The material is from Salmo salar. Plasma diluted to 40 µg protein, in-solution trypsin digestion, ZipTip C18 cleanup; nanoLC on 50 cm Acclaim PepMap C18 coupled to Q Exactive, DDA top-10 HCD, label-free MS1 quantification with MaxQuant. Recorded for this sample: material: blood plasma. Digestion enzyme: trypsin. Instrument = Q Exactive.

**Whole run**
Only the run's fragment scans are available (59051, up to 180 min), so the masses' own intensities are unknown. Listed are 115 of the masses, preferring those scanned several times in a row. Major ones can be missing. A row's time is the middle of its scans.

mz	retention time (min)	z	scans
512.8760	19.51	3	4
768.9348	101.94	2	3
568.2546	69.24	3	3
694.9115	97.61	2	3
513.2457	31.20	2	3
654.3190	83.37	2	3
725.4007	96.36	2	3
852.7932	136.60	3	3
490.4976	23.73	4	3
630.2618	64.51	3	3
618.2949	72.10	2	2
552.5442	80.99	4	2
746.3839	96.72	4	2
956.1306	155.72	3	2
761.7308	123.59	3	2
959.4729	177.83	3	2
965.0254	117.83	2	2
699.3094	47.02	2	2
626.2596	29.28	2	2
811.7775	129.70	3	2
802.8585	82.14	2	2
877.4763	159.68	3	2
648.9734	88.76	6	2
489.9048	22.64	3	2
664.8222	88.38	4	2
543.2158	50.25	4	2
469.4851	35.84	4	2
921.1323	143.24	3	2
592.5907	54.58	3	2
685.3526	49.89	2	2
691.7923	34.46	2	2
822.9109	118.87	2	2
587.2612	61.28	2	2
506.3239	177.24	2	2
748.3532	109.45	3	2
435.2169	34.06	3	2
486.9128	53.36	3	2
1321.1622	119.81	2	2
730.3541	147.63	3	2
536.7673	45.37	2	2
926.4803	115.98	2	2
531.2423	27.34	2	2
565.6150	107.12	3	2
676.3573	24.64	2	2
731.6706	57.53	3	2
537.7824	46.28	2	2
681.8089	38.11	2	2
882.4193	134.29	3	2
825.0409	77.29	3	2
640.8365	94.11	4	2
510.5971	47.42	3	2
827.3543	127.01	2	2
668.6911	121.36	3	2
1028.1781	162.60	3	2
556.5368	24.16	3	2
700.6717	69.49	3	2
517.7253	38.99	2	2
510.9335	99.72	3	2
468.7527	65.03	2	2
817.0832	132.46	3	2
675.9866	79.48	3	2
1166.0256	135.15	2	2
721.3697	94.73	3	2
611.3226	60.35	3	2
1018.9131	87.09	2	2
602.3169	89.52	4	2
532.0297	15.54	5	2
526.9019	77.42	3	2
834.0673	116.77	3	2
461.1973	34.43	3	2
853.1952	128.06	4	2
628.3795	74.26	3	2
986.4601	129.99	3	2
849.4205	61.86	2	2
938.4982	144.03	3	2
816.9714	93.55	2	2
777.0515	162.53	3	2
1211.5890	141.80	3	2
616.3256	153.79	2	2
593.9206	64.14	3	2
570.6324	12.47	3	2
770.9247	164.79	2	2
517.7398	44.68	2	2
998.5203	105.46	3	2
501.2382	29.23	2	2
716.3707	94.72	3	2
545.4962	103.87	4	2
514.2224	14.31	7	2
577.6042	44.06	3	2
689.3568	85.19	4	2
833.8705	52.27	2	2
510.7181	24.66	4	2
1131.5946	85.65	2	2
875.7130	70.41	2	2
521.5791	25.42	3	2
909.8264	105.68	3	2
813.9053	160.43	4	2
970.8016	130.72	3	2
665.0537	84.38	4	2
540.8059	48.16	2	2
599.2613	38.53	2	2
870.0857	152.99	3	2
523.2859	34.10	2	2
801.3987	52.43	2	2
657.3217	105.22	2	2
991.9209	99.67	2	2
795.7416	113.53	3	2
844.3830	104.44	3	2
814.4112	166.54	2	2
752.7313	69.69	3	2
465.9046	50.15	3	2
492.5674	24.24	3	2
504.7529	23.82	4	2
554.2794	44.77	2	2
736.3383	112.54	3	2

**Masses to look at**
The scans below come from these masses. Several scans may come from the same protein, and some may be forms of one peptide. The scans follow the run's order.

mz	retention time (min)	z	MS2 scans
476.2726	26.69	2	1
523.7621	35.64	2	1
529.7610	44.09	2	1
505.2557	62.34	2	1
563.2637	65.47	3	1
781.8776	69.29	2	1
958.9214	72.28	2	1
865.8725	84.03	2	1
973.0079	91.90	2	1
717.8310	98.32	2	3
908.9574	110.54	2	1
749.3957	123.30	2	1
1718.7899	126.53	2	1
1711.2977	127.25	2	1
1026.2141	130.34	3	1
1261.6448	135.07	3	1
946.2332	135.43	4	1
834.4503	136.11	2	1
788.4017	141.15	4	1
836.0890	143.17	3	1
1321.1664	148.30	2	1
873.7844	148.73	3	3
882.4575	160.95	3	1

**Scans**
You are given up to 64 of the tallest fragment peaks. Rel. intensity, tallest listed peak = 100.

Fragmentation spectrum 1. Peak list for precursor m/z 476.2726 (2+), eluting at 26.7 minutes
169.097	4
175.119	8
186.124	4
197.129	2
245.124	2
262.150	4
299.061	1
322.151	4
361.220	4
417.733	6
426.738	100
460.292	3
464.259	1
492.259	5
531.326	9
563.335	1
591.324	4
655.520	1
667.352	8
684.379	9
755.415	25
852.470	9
Proposed sequence: VPAH(ox)AVVSR
Probability correct: 90%
Source protein: Serotransferrin-1 (tf1, P80426) (or a close relative)
Fragment ions: y1 = 175.119 | y2 = 262.150 | y3 = 361.220 | y4 = 460.292 | y5 = 531.326 | y6 = 684.379 | y7 = 755.415 | y8 = 852.470 | y8++ = 426.738 | b2 = 197.129 | b5 = 492.259 | b6 = 591.324 | y2-NH3 = 245.124 | y6-NH3 = 667.352 | y8-H2O++ = 417.733 | a5 = 464.259 | a6 = 563.335 | int. PA = 169.097 | int. PAH(ox) = 322.151

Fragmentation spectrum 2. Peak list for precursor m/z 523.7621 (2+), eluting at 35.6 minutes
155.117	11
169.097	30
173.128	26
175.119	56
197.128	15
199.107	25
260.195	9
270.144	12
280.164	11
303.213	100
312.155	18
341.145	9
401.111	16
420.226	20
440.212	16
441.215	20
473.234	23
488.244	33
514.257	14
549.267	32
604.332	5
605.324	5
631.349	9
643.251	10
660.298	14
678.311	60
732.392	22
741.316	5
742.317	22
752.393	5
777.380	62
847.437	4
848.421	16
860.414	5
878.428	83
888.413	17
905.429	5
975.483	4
Proposed sequence: APTVEEC(cam)IK
Probability correct: 99%
Source protein: Serotransferrin-1 (tf1, P80426) (or a close relative)
Fragment ions: y2 = 260.195 | y3 = 420.226 | y4 = 549.267 | y5 = 678.311 | y6 = 777.380 | y7 = 878.428 | y8 = 975.483 | y8++ = 488.244 | b2 = 169.097 | b3 = 270.144 | y5-H2O = 660.298 | y7-H2O = 860.414 | int. PT = 199.107

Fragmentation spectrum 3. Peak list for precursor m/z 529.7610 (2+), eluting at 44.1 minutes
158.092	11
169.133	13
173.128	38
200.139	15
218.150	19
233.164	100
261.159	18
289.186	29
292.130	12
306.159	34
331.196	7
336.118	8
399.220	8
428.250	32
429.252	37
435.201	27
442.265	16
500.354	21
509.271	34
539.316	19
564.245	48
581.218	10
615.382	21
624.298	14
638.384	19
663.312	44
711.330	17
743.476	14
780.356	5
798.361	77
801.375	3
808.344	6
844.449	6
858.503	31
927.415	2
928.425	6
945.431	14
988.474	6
Proposed sequence: LFSSDGYAAK
Probability correct: 99%
Source protein: Serotransferrin-1 (tf1, P80426) (or a close relative)
Fragment ions: y2 = 218.150 | y3 = 289.186 | y5 = 509.271 | y6 = 624.298 | y7 = 711.330 | y8 = 798.361 | y9 = 945.431 | b2 = 261.159 | y2-H2O = 200.139 | y8-H2O = 780.356 | y9-H2O = 927.415 | a2 = 233.164 | int. GYA = 292.130 | int. DGY = 336.118

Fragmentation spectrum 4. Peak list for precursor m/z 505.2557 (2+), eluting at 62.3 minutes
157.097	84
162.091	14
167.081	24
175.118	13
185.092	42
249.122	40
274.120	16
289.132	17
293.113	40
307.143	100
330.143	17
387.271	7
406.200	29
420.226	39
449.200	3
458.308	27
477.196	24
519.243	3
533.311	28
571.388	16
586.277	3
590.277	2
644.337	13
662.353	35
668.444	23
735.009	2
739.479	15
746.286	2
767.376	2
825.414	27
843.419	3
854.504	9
Proposed sequence: (+26)-ASYELLC(cam)K
Probability correct: 90%
Source protein: Serotransferrin-1 (tf1, P80426) (or a close relative)
Fragment ions: y2 = 307.143 | y3 = 420.226 | y4 = 533.311 | y5 = 662.353 | y6 = 825.414 | b2 = 185.092 | b4 = 477.196 | b5 = 590.277 | y2-H2O = 289.132 | y5-H2O = 644.337 | b2-H2O = 167.081 | b3-H2O = 330.143 | a2 = 157.097 | a4 = 449.200 | int. LC(cam) = 274.120 | int. YE = 293.113

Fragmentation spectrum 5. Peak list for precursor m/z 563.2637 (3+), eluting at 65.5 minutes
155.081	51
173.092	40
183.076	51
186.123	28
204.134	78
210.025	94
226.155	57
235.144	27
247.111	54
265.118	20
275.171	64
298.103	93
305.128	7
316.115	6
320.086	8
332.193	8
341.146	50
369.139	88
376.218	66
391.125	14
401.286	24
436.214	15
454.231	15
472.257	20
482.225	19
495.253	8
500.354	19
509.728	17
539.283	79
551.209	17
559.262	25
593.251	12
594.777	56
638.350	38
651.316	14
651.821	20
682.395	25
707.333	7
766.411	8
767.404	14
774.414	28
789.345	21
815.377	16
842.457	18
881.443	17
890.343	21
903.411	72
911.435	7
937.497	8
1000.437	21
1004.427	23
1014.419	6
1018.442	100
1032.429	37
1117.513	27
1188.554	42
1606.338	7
Proposed sequence: EADAIAVDGGEVYTAGK + a sodium ion in place of a proton (+21.982 Da) (site open)
Probability correct: 90%
Source protein: Serotransferrin-1 (tf1, P80426) (or a close relative)
Fragment ions: y2 = 204.134 | y3 = 275.171 | y4 = 376.218 | y5 = 539.283 | y6 = 638.350 | y7 = 767.404 | y9 = 881.443 | y10 = 1018.442 | y10++ = 509.728 | y11 = 1117.513 | y11++ = 559.262 | y12 = 1188.554 | y12++ = 594.777 | y13++ = 651.316 | b3 = 316.115 | y2-H2O = 186.123 | y10-H2O = 1000.437 | b2-H2O = 183.076 | b3-H2O = 298.103 | b4-H2O = 369.139 | b5-H2O = 482.225 | b8-H2O = 789.345 | b11-H2O = 1032.429 | a2 = 173.092 | int. YT = 265.118 | y13++ 13C = 651.821

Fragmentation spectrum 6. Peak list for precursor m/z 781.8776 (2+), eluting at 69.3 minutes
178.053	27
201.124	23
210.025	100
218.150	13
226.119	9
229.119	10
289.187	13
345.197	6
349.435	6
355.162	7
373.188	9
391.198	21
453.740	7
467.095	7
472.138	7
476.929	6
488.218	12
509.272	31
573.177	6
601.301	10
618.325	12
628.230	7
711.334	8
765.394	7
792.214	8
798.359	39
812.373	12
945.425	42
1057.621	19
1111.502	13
Compared with scan 3, the neutral mass is about 504.23 Da heavier. Shared peaks include scan 3's y2, y3, y5, y7, y8 and y9. Shifted by that mass: that scan's b2 to 765.394 (b6 here).
Proposed sequence: KDFNLFSSDGYAAK
Probability correct: 99%
Source protein: Serotransferrin-1 (tf1, P80426) (or a close relative)
Fragment ions: y2 = 218.150 | y3 = 289.187 | y5 = 509.272 | y7 = 711.334 | y8 = 798.359 | y9 = 945.425 | b3 = 391.198 | b5 = 618.325 | b6 = 765.394 | b10 = 1111.502 | y2-NH3 = 201.124 | b2-H2O = 226.119 | b3-H2O = 373.188 | b4-NH3 = 488.218 | b5-NH3 = 601.301

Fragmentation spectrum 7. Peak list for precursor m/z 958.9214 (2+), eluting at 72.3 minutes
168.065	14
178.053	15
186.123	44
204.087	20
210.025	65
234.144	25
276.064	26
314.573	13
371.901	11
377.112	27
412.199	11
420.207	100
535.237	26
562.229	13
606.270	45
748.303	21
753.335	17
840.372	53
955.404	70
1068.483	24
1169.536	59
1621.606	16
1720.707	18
Proposed sequence: GKC(cam)DTWTIN(deam)SFADGESK
Probability correct: 99%
Source protein: Serotransferrin-1 (tf1, P80426) (or a close relative)
Fragment ions: y2 = 234.144 | y4 = 420.207 | y5 = 535.237 | y6 = 606.270 | y7 = 753.335 | y8 = 840.372 | y9 = 955.404 | y10 = 1068.483 | y11 = 1169.536 | b2 = 186.123 | b5 = 562.229 | b6 = 748.303 | int. C(cam)D = 276.064 | int. C(cam)DT = 377.112

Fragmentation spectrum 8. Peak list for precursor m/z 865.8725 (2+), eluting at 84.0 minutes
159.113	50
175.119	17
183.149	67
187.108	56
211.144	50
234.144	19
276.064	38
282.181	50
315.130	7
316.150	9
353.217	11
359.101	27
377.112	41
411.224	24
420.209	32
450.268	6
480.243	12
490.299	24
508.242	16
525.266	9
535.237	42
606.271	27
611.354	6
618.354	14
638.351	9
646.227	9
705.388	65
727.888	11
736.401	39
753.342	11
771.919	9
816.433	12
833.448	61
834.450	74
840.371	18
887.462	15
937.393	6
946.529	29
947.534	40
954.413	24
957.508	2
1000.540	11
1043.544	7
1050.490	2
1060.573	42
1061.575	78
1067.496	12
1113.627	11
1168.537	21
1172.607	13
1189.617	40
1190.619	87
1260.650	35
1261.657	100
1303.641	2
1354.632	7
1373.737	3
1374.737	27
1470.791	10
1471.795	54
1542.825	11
Compared with scan 7, this peptide measures about 186.10 Da lighter. The peaks in common include scan 7's y2, y4, y5, y6, y7 and y8.
Proposed sequence: C(cam)DTWTINSFADGESK
Probability correct: 99%
Source protein: Serotransferrin-1 (tf1, P80426) (or a close relative)
Fragment ions: y2 = 234.144 | y4 = 420.209 | y5 = 535.237 | y6 = 606.271 | y7 = 753.342 | y8 = 840.371 | y9 = 954.413 | y10 = 1067.496 | y11 = 1168.537 | y12 = 1354.632 | b2 = 276.064 | b3 = 377.112 | y9-NH3 = 937.393 | b3-H2O = 359.101 | b5-H2O = 646.227

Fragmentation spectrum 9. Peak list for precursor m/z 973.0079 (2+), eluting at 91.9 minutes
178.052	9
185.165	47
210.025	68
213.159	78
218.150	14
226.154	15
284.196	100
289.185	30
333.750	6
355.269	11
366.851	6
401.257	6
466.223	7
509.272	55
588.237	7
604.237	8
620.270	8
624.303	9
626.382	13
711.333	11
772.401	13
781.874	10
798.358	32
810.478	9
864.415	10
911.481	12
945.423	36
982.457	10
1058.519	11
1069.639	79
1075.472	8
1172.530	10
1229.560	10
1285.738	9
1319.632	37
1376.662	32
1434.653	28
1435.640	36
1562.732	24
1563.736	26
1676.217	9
Compared with scan 6, this peptide measures about 382.26 Da heavier. Shared peaks include that scan's y2, y3, y5, y7, y8 and y9.
Proposed sequence: LVAVKDFNLFSSDGYAAK
Probability correct: 99%
Source protein: Serotransferrin-1 (tf1, P80426) (or a close relative)
Fragment ions: y2 = 218.150 | y3 = 289.185 | y5 = 509.272 | y6 = 624.303 | y7 = 711.333 | y8 = 798.358 | y9 = 945.423 | y10 = 1058.519 | y12 = 1319.632 | y13 = 1434.653 | y14 = 1562.732 | y14++ = 781.874 | b2 = 213.159 | b3 = 284.196 | b6 = 626.382 | a2 = 185.165 | y14 13C = 1563.736

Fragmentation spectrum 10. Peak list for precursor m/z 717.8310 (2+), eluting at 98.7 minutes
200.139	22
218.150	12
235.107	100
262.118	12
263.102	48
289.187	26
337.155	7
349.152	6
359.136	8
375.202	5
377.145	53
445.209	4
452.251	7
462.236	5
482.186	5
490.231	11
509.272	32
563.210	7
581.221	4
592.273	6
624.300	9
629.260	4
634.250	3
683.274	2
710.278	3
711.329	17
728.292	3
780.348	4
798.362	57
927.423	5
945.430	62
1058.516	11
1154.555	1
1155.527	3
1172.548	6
Against scan 6, this peptide measures about 128.09 Da lighter. The peaks in common include scan 6's y2, y3, y5, y7, y8 and y9. Shifted by that mass: that scan's b3 to 263.102 (b2 here), b5 to 490.231 (b4 here).
Proposed sequence: DFNLFSSDGYAAK
Probability correct: 99%
Source protein: Serotransferrin-1 (tf1, P80426) (or a close relative)
Fragment ions: y2 = 218.150 | y3 = 289.187 | y4 = 452.251 | y5 = 509.272 | y6 = 624.300 | y7 = 711.329 | y8 = 798.362 | y9 = 945.430 | y10 = 1058.516 | y11 = 1172.548 | b2 = 263.102 | b3 = 377.145 | b4 = 490.231 | y2-H2O = 200.139 | y8-H2O = 780.348 | y9-H2O = 927.423 | y11-H2O = 1154.555 | y11-NH3 = 1155.527 | b3-H2O = 359.136 | a2 = 235.107 | a3 = 349.152 | a4 = 462.236 | int. FN = 262.118 | int. FNL = 375.202

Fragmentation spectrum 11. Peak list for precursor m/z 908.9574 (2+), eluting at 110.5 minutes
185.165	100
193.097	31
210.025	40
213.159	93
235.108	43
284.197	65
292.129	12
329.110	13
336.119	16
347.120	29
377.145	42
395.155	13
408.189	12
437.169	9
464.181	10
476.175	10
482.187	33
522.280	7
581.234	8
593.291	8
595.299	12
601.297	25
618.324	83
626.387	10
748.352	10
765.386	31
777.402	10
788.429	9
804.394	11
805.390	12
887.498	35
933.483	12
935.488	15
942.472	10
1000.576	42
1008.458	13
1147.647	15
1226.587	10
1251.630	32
Relative to scan 9, this peptide measures about 128.10 Da lighter. Recurring here: scan 9's b2, b3 and b6.
Proposed sequence: LVAVKDFNLFSSDGYAA
Probability correct: 90%
Source protein: Serotransferrin-1 (tf1, P80426) (or a close relative)
Fragment ions: b2 = 213.159 | b3 = 284.197 | b6 = 626.387 | b8 = 887.498 | b9 = 1000.576 | b10 = 1147.647 | a2 = 185.165 | int. GYA = 292.129 | int. DGY = 336.119 | int. SSDG = 347.120 | int. DFN = 377.145 | int. FSSD = 437.169

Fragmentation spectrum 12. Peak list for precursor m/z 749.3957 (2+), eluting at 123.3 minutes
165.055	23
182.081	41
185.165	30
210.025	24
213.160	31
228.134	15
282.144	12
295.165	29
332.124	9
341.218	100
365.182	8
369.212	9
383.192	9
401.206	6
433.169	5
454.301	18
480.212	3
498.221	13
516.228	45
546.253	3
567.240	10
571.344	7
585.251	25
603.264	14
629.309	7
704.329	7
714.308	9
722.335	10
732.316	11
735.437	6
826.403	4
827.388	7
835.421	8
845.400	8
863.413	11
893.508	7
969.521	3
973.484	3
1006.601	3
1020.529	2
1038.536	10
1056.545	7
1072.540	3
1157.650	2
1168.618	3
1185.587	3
Proposed sequence: LVQLPTTTDSFLY
Probability correct: 99%
Source protein: Serotransferrin-1 (tf1, P80426) (or a close relative)
Fragment ions: y1 = 182.081 | y2 = 295.165 | b2 = 213.160 | b3 = 341.218 | b4 = 454.301 | b9 = 969.521 | b10 = 1056.545 | b7-H2O = 735.437 | b10-H2O = 1038.536 | a2 = 185.165 | int. VQ = 228.134 | int. PTTTD = 516.228 | int. PTTTDS = 603.264

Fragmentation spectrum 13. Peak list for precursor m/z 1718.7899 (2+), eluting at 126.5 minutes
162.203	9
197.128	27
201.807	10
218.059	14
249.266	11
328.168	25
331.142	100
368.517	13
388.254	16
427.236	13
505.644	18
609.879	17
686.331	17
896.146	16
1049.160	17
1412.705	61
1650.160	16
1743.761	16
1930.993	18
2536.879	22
Proposed sequence: C(cam)GLVPVM(ox)VEQYDADLC(cam)SAPGEASSYYAVAVAK
Probability correct: 60%
Source protein: Serotransferrin-1 (tf1, P80426) (or a close relative), if the peptide is right
Fragment ions: y4 = 388.254 | y14 = 1412.705 | b2 = 218.059 | b3 = 331.142 | int. VP = 197.128

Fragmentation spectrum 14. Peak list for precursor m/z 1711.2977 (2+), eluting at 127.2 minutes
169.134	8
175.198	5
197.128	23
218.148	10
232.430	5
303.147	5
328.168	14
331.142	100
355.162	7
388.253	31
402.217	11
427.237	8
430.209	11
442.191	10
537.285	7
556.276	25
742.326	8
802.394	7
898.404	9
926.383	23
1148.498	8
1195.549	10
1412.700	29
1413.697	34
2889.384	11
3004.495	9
Proposed sequence: C(cam)GLVPVMVEQYDADLC(cam)SAPGEASSYYAVAVAK via the M+1 peak
Probability correct: 60%
Source protein: Serotransferrin-1 (tf1, P80426) (or a close relative), if the peptide is right
Fragment ions: y2 = 218.148 | y4 = 388.253 | y14 = 1412.700 | b3 = 331.142 | b4 = 430.209 | a3 = 303.147 | a4 = 402.217 | int. VP-CO = 169.134 | int. VP = 197.128 | int. PVM = 328.168 | int. VPVM = 427.237 | int. PGEAS = 442.191 | int. PVMVE = 556.276 | y14 13C = 1413.697

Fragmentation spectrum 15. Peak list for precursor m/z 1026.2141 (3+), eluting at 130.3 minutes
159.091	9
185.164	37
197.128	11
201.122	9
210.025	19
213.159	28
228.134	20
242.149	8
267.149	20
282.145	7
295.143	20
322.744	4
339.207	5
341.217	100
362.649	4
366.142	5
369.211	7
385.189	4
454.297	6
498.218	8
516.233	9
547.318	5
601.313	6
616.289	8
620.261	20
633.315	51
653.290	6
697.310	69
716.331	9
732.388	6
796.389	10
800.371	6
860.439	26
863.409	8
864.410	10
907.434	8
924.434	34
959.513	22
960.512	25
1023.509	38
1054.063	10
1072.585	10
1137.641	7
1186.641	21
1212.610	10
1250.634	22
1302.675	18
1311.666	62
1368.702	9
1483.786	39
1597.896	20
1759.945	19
Proposed sequence: LVQLPTTTDSFLYLGAEYMSTIRSLKK via the M+1 peak
Probability correct: 90%
Source protein: Serotransferrin-1 (tf1, P80426) (or a close relative)
Fragment ions: y13 = 1483.786 | y15 = 1759.945 | y18++ = 1054.063 | y21++ = 1212.610 | y23++ = 1311.666 | b2 = 213.159 | b3 = 341.217 | b4 = 454.297 | y23-H2O++ = 1302.675 | a2 = 185.164 | int. LGA = 242.149

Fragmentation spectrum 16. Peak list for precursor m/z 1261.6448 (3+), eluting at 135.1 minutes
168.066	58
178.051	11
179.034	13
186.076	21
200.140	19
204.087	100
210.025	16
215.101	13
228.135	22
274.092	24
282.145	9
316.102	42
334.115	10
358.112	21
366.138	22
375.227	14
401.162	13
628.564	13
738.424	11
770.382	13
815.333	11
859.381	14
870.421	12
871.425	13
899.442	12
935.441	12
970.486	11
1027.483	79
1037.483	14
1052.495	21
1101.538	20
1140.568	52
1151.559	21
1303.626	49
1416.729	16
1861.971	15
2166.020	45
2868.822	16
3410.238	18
Proposed sequence: NLMFKDSAQKLVQLPTTTDSFLYLGAEYMSTIR via the M+1 peak
Probability correct: 85%
Source protein: Serotransferrin-1 (tf1, P80426) (or a close relative)
Fragment ions: y6 = 770.382 | y7 = 899.442 | y8 = 970.486 | y9 = 1027.483 | y10 = 1140.568 | y11 = 1303.626 | y12 = 1416.729 | y19 = 2166.020 | b2 = 228.135 | b20-NH3++ = 1101.538 | a2 = 200.140

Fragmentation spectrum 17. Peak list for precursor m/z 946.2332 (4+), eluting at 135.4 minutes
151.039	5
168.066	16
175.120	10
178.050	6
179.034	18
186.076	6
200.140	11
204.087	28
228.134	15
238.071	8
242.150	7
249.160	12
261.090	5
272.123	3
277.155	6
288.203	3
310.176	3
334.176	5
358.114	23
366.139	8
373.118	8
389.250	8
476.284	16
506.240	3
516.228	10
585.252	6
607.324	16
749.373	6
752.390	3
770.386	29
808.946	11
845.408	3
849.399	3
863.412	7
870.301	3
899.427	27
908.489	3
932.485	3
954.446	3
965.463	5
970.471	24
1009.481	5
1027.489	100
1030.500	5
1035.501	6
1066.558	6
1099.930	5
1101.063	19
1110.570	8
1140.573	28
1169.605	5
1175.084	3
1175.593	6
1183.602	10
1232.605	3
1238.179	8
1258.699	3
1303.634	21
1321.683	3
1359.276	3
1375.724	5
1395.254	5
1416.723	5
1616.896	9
Proposed sequence: NLMFKDSAQKLVQLPTTTDSFLYLGAEYMSTIR
Probability correct: 99%
Source protein: Serotransferrin-1 (tf1, P80426) (or a close relative)
Fragment ions: y1 = 175.120 | y2 = 288.203 | y3 = 389.250 | y4 = 476.284 | y5 = 607.324 | y6 = 770.386 | y7 = 899.427 | y8 = 970.471 | y9 = 1027.489 | y10 = 1140.573 | y11 = 1303.634 | y12 = 1416.723 | b2 = 228.134 | b4 = 506.240 | b6 = 749.373 | b9 = 1035.501 | b12 = 1375.724 | b14 = 1616.896 | b14++ = 808.946 | b19++ = 1066.558 | b21++ = 1183.602 | b23++ = 1321.683 | y9-H2O = 1009.481 | b20-H2O++ = 1101.063 | b21-NH3++ = 1175.084 | a2 = 200.140 | int. QL = 242.150 | int. LY-CO = 249.160 | int. LY = 277.155 | int. YLG = 334.176 | int. PTTTD = 516.228 | b21-NH3++ 13C = 1175.593

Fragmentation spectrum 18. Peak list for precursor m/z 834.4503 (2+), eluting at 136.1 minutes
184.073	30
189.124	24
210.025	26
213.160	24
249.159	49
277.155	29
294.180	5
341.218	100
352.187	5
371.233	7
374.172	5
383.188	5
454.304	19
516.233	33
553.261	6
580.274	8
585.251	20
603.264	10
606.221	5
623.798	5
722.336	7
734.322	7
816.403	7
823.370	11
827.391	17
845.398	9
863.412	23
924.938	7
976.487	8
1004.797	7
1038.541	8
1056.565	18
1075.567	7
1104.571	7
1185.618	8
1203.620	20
Against scan 12, the neutral mass is about 170.11 Da heavier. Shared peaks include that scan's b2, b3, b4 and b10. Shifted by that mass: that scan's y1 to 352.187 (y3 here).
Proposed sequence: LVQLPTTTDSFLYLG
Probability correct: 99%
Source protein: Serotransferrin-1 (tf1, P80426) (or a close relative)
Fragment ions: y2 = 189.124 | y3 = 352.187 | b2 = 213.160 | b3 = 341.218 | b4 = 454.304 | b10 = 1056.565 | b11 = 1203.620 | b10-H2O = 1038.541 | b11-H2O = 1185.618 | int. PTTTD = 516.233 | int. PTTTDS = 603.264

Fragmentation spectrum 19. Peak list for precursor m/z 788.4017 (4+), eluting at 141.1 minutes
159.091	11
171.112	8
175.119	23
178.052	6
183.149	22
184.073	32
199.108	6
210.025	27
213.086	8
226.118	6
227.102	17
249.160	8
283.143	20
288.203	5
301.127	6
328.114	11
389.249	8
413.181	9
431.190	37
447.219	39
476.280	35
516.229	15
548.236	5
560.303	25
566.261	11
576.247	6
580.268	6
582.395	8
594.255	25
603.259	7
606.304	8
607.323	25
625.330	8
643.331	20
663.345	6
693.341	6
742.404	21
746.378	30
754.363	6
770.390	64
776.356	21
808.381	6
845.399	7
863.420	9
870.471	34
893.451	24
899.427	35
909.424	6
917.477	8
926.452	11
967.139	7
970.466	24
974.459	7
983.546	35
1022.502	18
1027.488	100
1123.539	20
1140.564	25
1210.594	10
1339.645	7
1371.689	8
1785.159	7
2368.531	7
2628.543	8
Proposed sequence: DSAQKLVQLPTTTDSFLYLGAEYMSTIR via the M+2 peak
Probability correct: 99%
Source protein: Serotransferrin-1 (tf1, P80426) (or a close relative)
Fragment ions: y1 = 175.119 | y2 = 288.203 | y3 = 389.249 | y4 = 476.280 | y5 = 607.323 | y6 = 770.390 | y7 = 899.427 | y8 = 970.466 | y9 = 1027.488 | y10 = 1140.564 | b6 = 643.331 | b7 = 742.404 | b8 = 870.471 | b9 = 983.546 | y10-NH3 = 1123.539 | b6-H2O = 625.330 | b25-H2O++ = 1371.689 | int. LG = 171.112 | int. PT = 199.108 | int. PTTTD = 516.229 | int. PTTTDS = 603.259

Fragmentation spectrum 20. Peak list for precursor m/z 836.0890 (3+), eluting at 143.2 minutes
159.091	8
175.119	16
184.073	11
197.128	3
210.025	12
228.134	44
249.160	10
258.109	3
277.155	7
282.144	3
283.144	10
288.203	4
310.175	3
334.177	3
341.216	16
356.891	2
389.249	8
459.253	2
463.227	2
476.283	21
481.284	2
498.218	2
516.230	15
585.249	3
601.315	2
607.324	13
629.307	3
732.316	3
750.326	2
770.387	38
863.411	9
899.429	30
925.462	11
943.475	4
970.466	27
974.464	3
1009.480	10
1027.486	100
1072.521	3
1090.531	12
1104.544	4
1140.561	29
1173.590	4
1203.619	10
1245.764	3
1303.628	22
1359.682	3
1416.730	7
Against scan 17, the neutral mass is about 1275.66 Da lighter. Recurring here: that scan's y5, y6, y7, y8, y9, y10, y11 and y12.
Proposed sequence: VQLPTTTDSFLYLGAEYMSTIR
Probability correct: 99%
Source protein: Serotransferrin-1 (tf1, P80426) (or a close relative)
Fragment ions: y1 = 175.119 | y2 = 288.203 | y3 = 389.249 | y4 = 476.283 | y5 = 607.324 | y6 = 770.387 | y7 = 899.429 | y8 = 970.466 | y9 = 1027.486 | y10 = 1140.561 | y11 = 1303.628 | y12 = 1416.730 | b2 = 228.134 | b3 = 341.216 | b9 = 943.475 | b10 = 1090.531 | b11 = 1203.619 | y4-NH3 = 459.253 | y9-H2O = 1009.480 | b9-H2O = 925.462 | b10-H2O = 1072.521 | int. LY-CO = 249.160 | int. GAE = 258.109 | int. LY = 277.155 | int. YLG = 334.177 | int. PTTTD = 516.230

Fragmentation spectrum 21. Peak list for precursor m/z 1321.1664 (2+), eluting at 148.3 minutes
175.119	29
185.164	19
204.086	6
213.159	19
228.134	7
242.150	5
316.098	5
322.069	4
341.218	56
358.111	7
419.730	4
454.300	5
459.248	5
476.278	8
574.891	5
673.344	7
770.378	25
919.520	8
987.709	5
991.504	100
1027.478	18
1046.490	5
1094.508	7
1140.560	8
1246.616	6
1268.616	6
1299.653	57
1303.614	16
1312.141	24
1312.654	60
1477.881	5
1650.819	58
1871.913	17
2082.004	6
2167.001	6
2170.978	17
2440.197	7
Proposed sequence: LVQLPTTTDSFLYLGAEYMSTIR + a sodium ion in place of a proton (+21.982 Da) (site open)
Probability correct: 40%
Source protein: Serotransferrin-1 (tf1, P80426) (or a close relative), if the peptide is right
Fragment ions: y1 = 175.119 | y4 = 476.278 | y6 = 770.378 | y9 = 1027.478 | y10 = 1140.560 | y11 = 1303.614 | y14 = 1650.819 | y19++ = 1094.508 | b2 = 213.159 | b3 = 341.218 | b4 = 454.300 | b9 = 991.504 | b17 = 1871.913 | y4-NH3 = 459.248 | y19-NH3 = 2170.978 | a2 = 185.164 | p-H2O++ = 1312.141 | p-NH3++ = 1312.654 | int. VQ = 228.134 | int. QL = 242.150

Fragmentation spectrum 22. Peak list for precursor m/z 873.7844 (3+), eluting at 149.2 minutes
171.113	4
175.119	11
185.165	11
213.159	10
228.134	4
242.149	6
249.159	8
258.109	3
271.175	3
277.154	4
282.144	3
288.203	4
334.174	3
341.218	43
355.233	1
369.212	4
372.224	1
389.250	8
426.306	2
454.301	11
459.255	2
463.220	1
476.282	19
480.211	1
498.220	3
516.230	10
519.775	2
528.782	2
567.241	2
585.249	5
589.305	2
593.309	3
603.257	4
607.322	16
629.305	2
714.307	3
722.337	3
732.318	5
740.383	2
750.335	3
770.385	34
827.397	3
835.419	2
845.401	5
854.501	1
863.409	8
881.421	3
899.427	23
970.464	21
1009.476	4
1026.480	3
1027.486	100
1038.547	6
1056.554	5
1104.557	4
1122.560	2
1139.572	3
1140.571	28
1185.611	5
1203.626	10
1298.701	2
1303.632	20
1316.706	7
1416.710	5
Relative to scan 20, the neutral mass is about 113.09 Da heavier. Recurring here: scan 20's y5, y6, y7, y8, y9, y10, y11 and y12. Shifted by that mass: that scan's b2 to 341.218 (b3 here), b3 to 454.301 (b4 here), b9 to 1056.554 (b10 here), b10 to 1203.626 (b11 here), b11 to 1316.706 (b12 here).
Proposed sequence: LVQLPTTTDSFLYLGAEYMSTIR
Probability correct: 99%
Source protein: Serotransferrin-1 (tf1, P80426) (or a close relative)
Fragment ions: y1 = 175.119 | y2 = 288.203 | y3 = 389.250 | y4 = 476.282 | y5 = 607.322 | y6 = 770.385 | y7 = 899.427 | y8 = 970.464 | y9 = 1027.486 | y10 = 1140.571 | y11 = 1303.632 | y12 = 1416.710 | b2 = 213.159 | b3 = 341.218 | b4 = 454.301 | b8 = 854.501 | b10 = 1056.554 | b11 = 1203.626 | b12 = 1316.706 | y2-NH3 = 271.175 | y3-NH3 = 372.224 | y4-NH3 = 459.255 | y7-H2O = 881.421 | y9-H2O = 1009.476 | y10-H2O = 1122.560 | y18-NH3++ = 1026.480 | b10-H2O = 1038.547 | b11-H2O = 1185.611 | b12-H2O = 1298.701 | a2 = 185.165 | a4 = 426.306 | int. LG = 171.113 | int. VQ = 228.134 | int. QL = 242.149 | int. LY-CO = 249.159 | int. GAE = 258.109 | int. LY = 277.154 | int. YLG = 334.174 | int. DSFL = 463.220 | int. PTTTD = 516.230 | int. PTTTDS = 603.257

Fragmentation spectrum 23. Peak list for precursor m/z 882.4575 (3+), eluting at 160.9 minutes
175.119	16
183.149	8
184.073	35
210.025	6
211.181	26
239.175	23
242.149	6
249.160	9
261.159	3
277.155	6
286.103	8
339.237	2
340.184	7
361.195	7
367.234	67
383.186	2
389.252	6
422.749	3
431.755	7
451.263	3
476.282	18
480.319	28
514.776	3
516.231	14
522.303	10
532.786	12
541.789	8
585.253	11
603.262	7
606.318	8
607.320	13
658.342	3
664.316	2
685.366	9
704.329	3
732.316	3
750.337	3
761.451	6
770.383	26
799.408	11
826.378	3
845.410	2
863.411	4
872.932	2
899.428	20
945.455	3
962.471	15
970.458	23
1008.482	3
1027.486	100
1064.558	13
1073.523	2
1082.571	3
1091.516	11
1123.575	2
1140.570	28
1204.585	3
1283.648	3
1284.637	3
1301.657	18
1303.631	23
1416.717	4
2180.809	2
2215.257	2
Against scan 22, this peptide measures about 26.02 Da heavier. The peaks in common include that scan's y5, y6, y7, y8, y9, y10, y11 and y12. Shifted by that mass: that scan's b2 to 239.175, b3 to 367.234, b4 to 480.319, b10 to 1082.571.
Proposed sequence: (+26)-LVQLPTTTDSFLYLGAEYMSTIR
Probability correct: 90%
Source protein: Serotransferrin-1 (tf1, P80426) (or a close relative)
Fragment ions: y1 = 175.119 | y3 = 389.252 | y4 = 476.282 | y5 = 607.320 | y6 = 770.383 | y7 = 899.428 | y8 = 970.458 | y9 = 1027.486 | y10 = 1140.570 | y11 = 1303.631 | y12 = 1416.717 | b2 = 239.175 | b3 = 367.234 | b4 = 480.319 | b10 = 1082.571 | b7-H2O = 761.451 | b10-H2O = 1064.558 | a2 = 211.181 | a3 = 339.237 | int. QL = 242.149 | int. LY-CO = 249.160 | int. FL = 261.159 | int. LY = 277.155 | int. PTTTD = 516.231 | int. PTTTDS = 603.262

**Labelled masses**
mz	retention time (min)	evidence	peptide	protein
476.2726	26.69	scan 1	VPAH(ox)AVVSR	tf1 (or a close relative)
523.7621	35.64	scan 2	APTVEEC(cam)IK	tf1 (or a close relative)
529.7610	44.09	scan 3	LFSSDGYAAK	tf1 (or a close relative)
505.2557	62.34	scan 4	(+26)-ASYELLC(cam)K	tf1 (or a close relative)
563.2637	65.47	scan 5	EADAIAVDGGEVYTAGK plus a sodium ion in place of a proton (+21.982 Da), site not determined	tf1 (or a close relative)
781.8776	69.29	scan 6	KDFNLFSSDGYAAK	tf1 (or a close relative)
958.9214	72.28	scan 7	GKC(cam)DTWTIN(deam)SFADGESK	tf1 (or a close relative)
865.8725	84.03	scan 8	C(cam)DTWTINSFADGESK	tf1 (or a close relative)
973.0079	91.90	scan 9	LVAVKDFNLFSSDGYAAK	tf1 (or a close relative)
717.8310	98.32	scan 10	DFNLFSSDGYAAK	tf1 (or a close relative)
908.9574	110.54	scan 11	LVAVKDFNLFSSDGYAA	tf1 (or a close relative)
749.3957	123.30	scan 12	LVQLPTTTDSFLY	tf1 (or a close relative)
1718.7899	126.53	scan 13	C(cam)GLVPVM(ox)VEQYDADLC(cam)SAPGEASSYYAVAVAK (uncertain)	tf1 (or a close relative), if the peptide is right
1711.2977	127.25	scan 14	C(cam)GLVPVMVEQYDADLC(cam)SAPGEASSYYAVAVAK via the M+1 peak (uncertain)	tf1 (or a close relative), if the peptide is right
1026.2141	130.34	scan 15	LVQLPTTTDSFLYLGAEYMSTIRSLKK via the M+1 peak	tf1 (or a close relative)
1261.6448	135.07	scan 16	NLMFKDSAQKLVQLPTTTDSFLYLGAEYMSTIR via the M+1 peak	tf1 (or a close relative)
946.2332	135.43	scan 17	NLMFKDSAQKLVQLPTTTDSFLYLGAEYMSTIR	tf1 (or a close relative)
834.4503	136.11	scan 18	LVQLPTTTDSFLYLG	tf1 (or a close relative)
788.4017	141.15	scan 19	DSAQKLVQLPTTTDSFLYLGAEYMSTIR via the M+2 peak	tf1 (or a close relative)
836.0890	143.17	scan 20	VQLPTTTDSFLYLGAEYMSTIR	tf1 (or a close relative)
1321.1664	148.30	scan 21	LVQLPTTTDSFLYLGAEYMSTIR + a sodium ion in place of a proton (+21.982 Da) (site open) (only a guess)	tf1 (or a close relative), if the peptide is right
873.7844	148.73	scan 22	LVQLPTTTDSFLYLGAEYMSTIR	tf1 (or a close relative)
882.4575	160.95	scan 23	(+26)-LVQLPTTTDSFLYLGAEYMSTIR	tf1 (or a close relative)

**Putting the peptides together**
- Scans 1, 2, 3, 4, 5, 6, 7, 8, 9, 10, 11, 12, 15, 16, 17, 18, 19, 20, 22 and 23: 18 peptides of Serotransferrin-1 (tf1, P80426). These scans cover residues 229-236, 254-262, 275-329, 351-367, 373-381 and 387-403 of its 690 residues. Each could also come from a close relative. Scans 13, 14 and 21 may belong here too.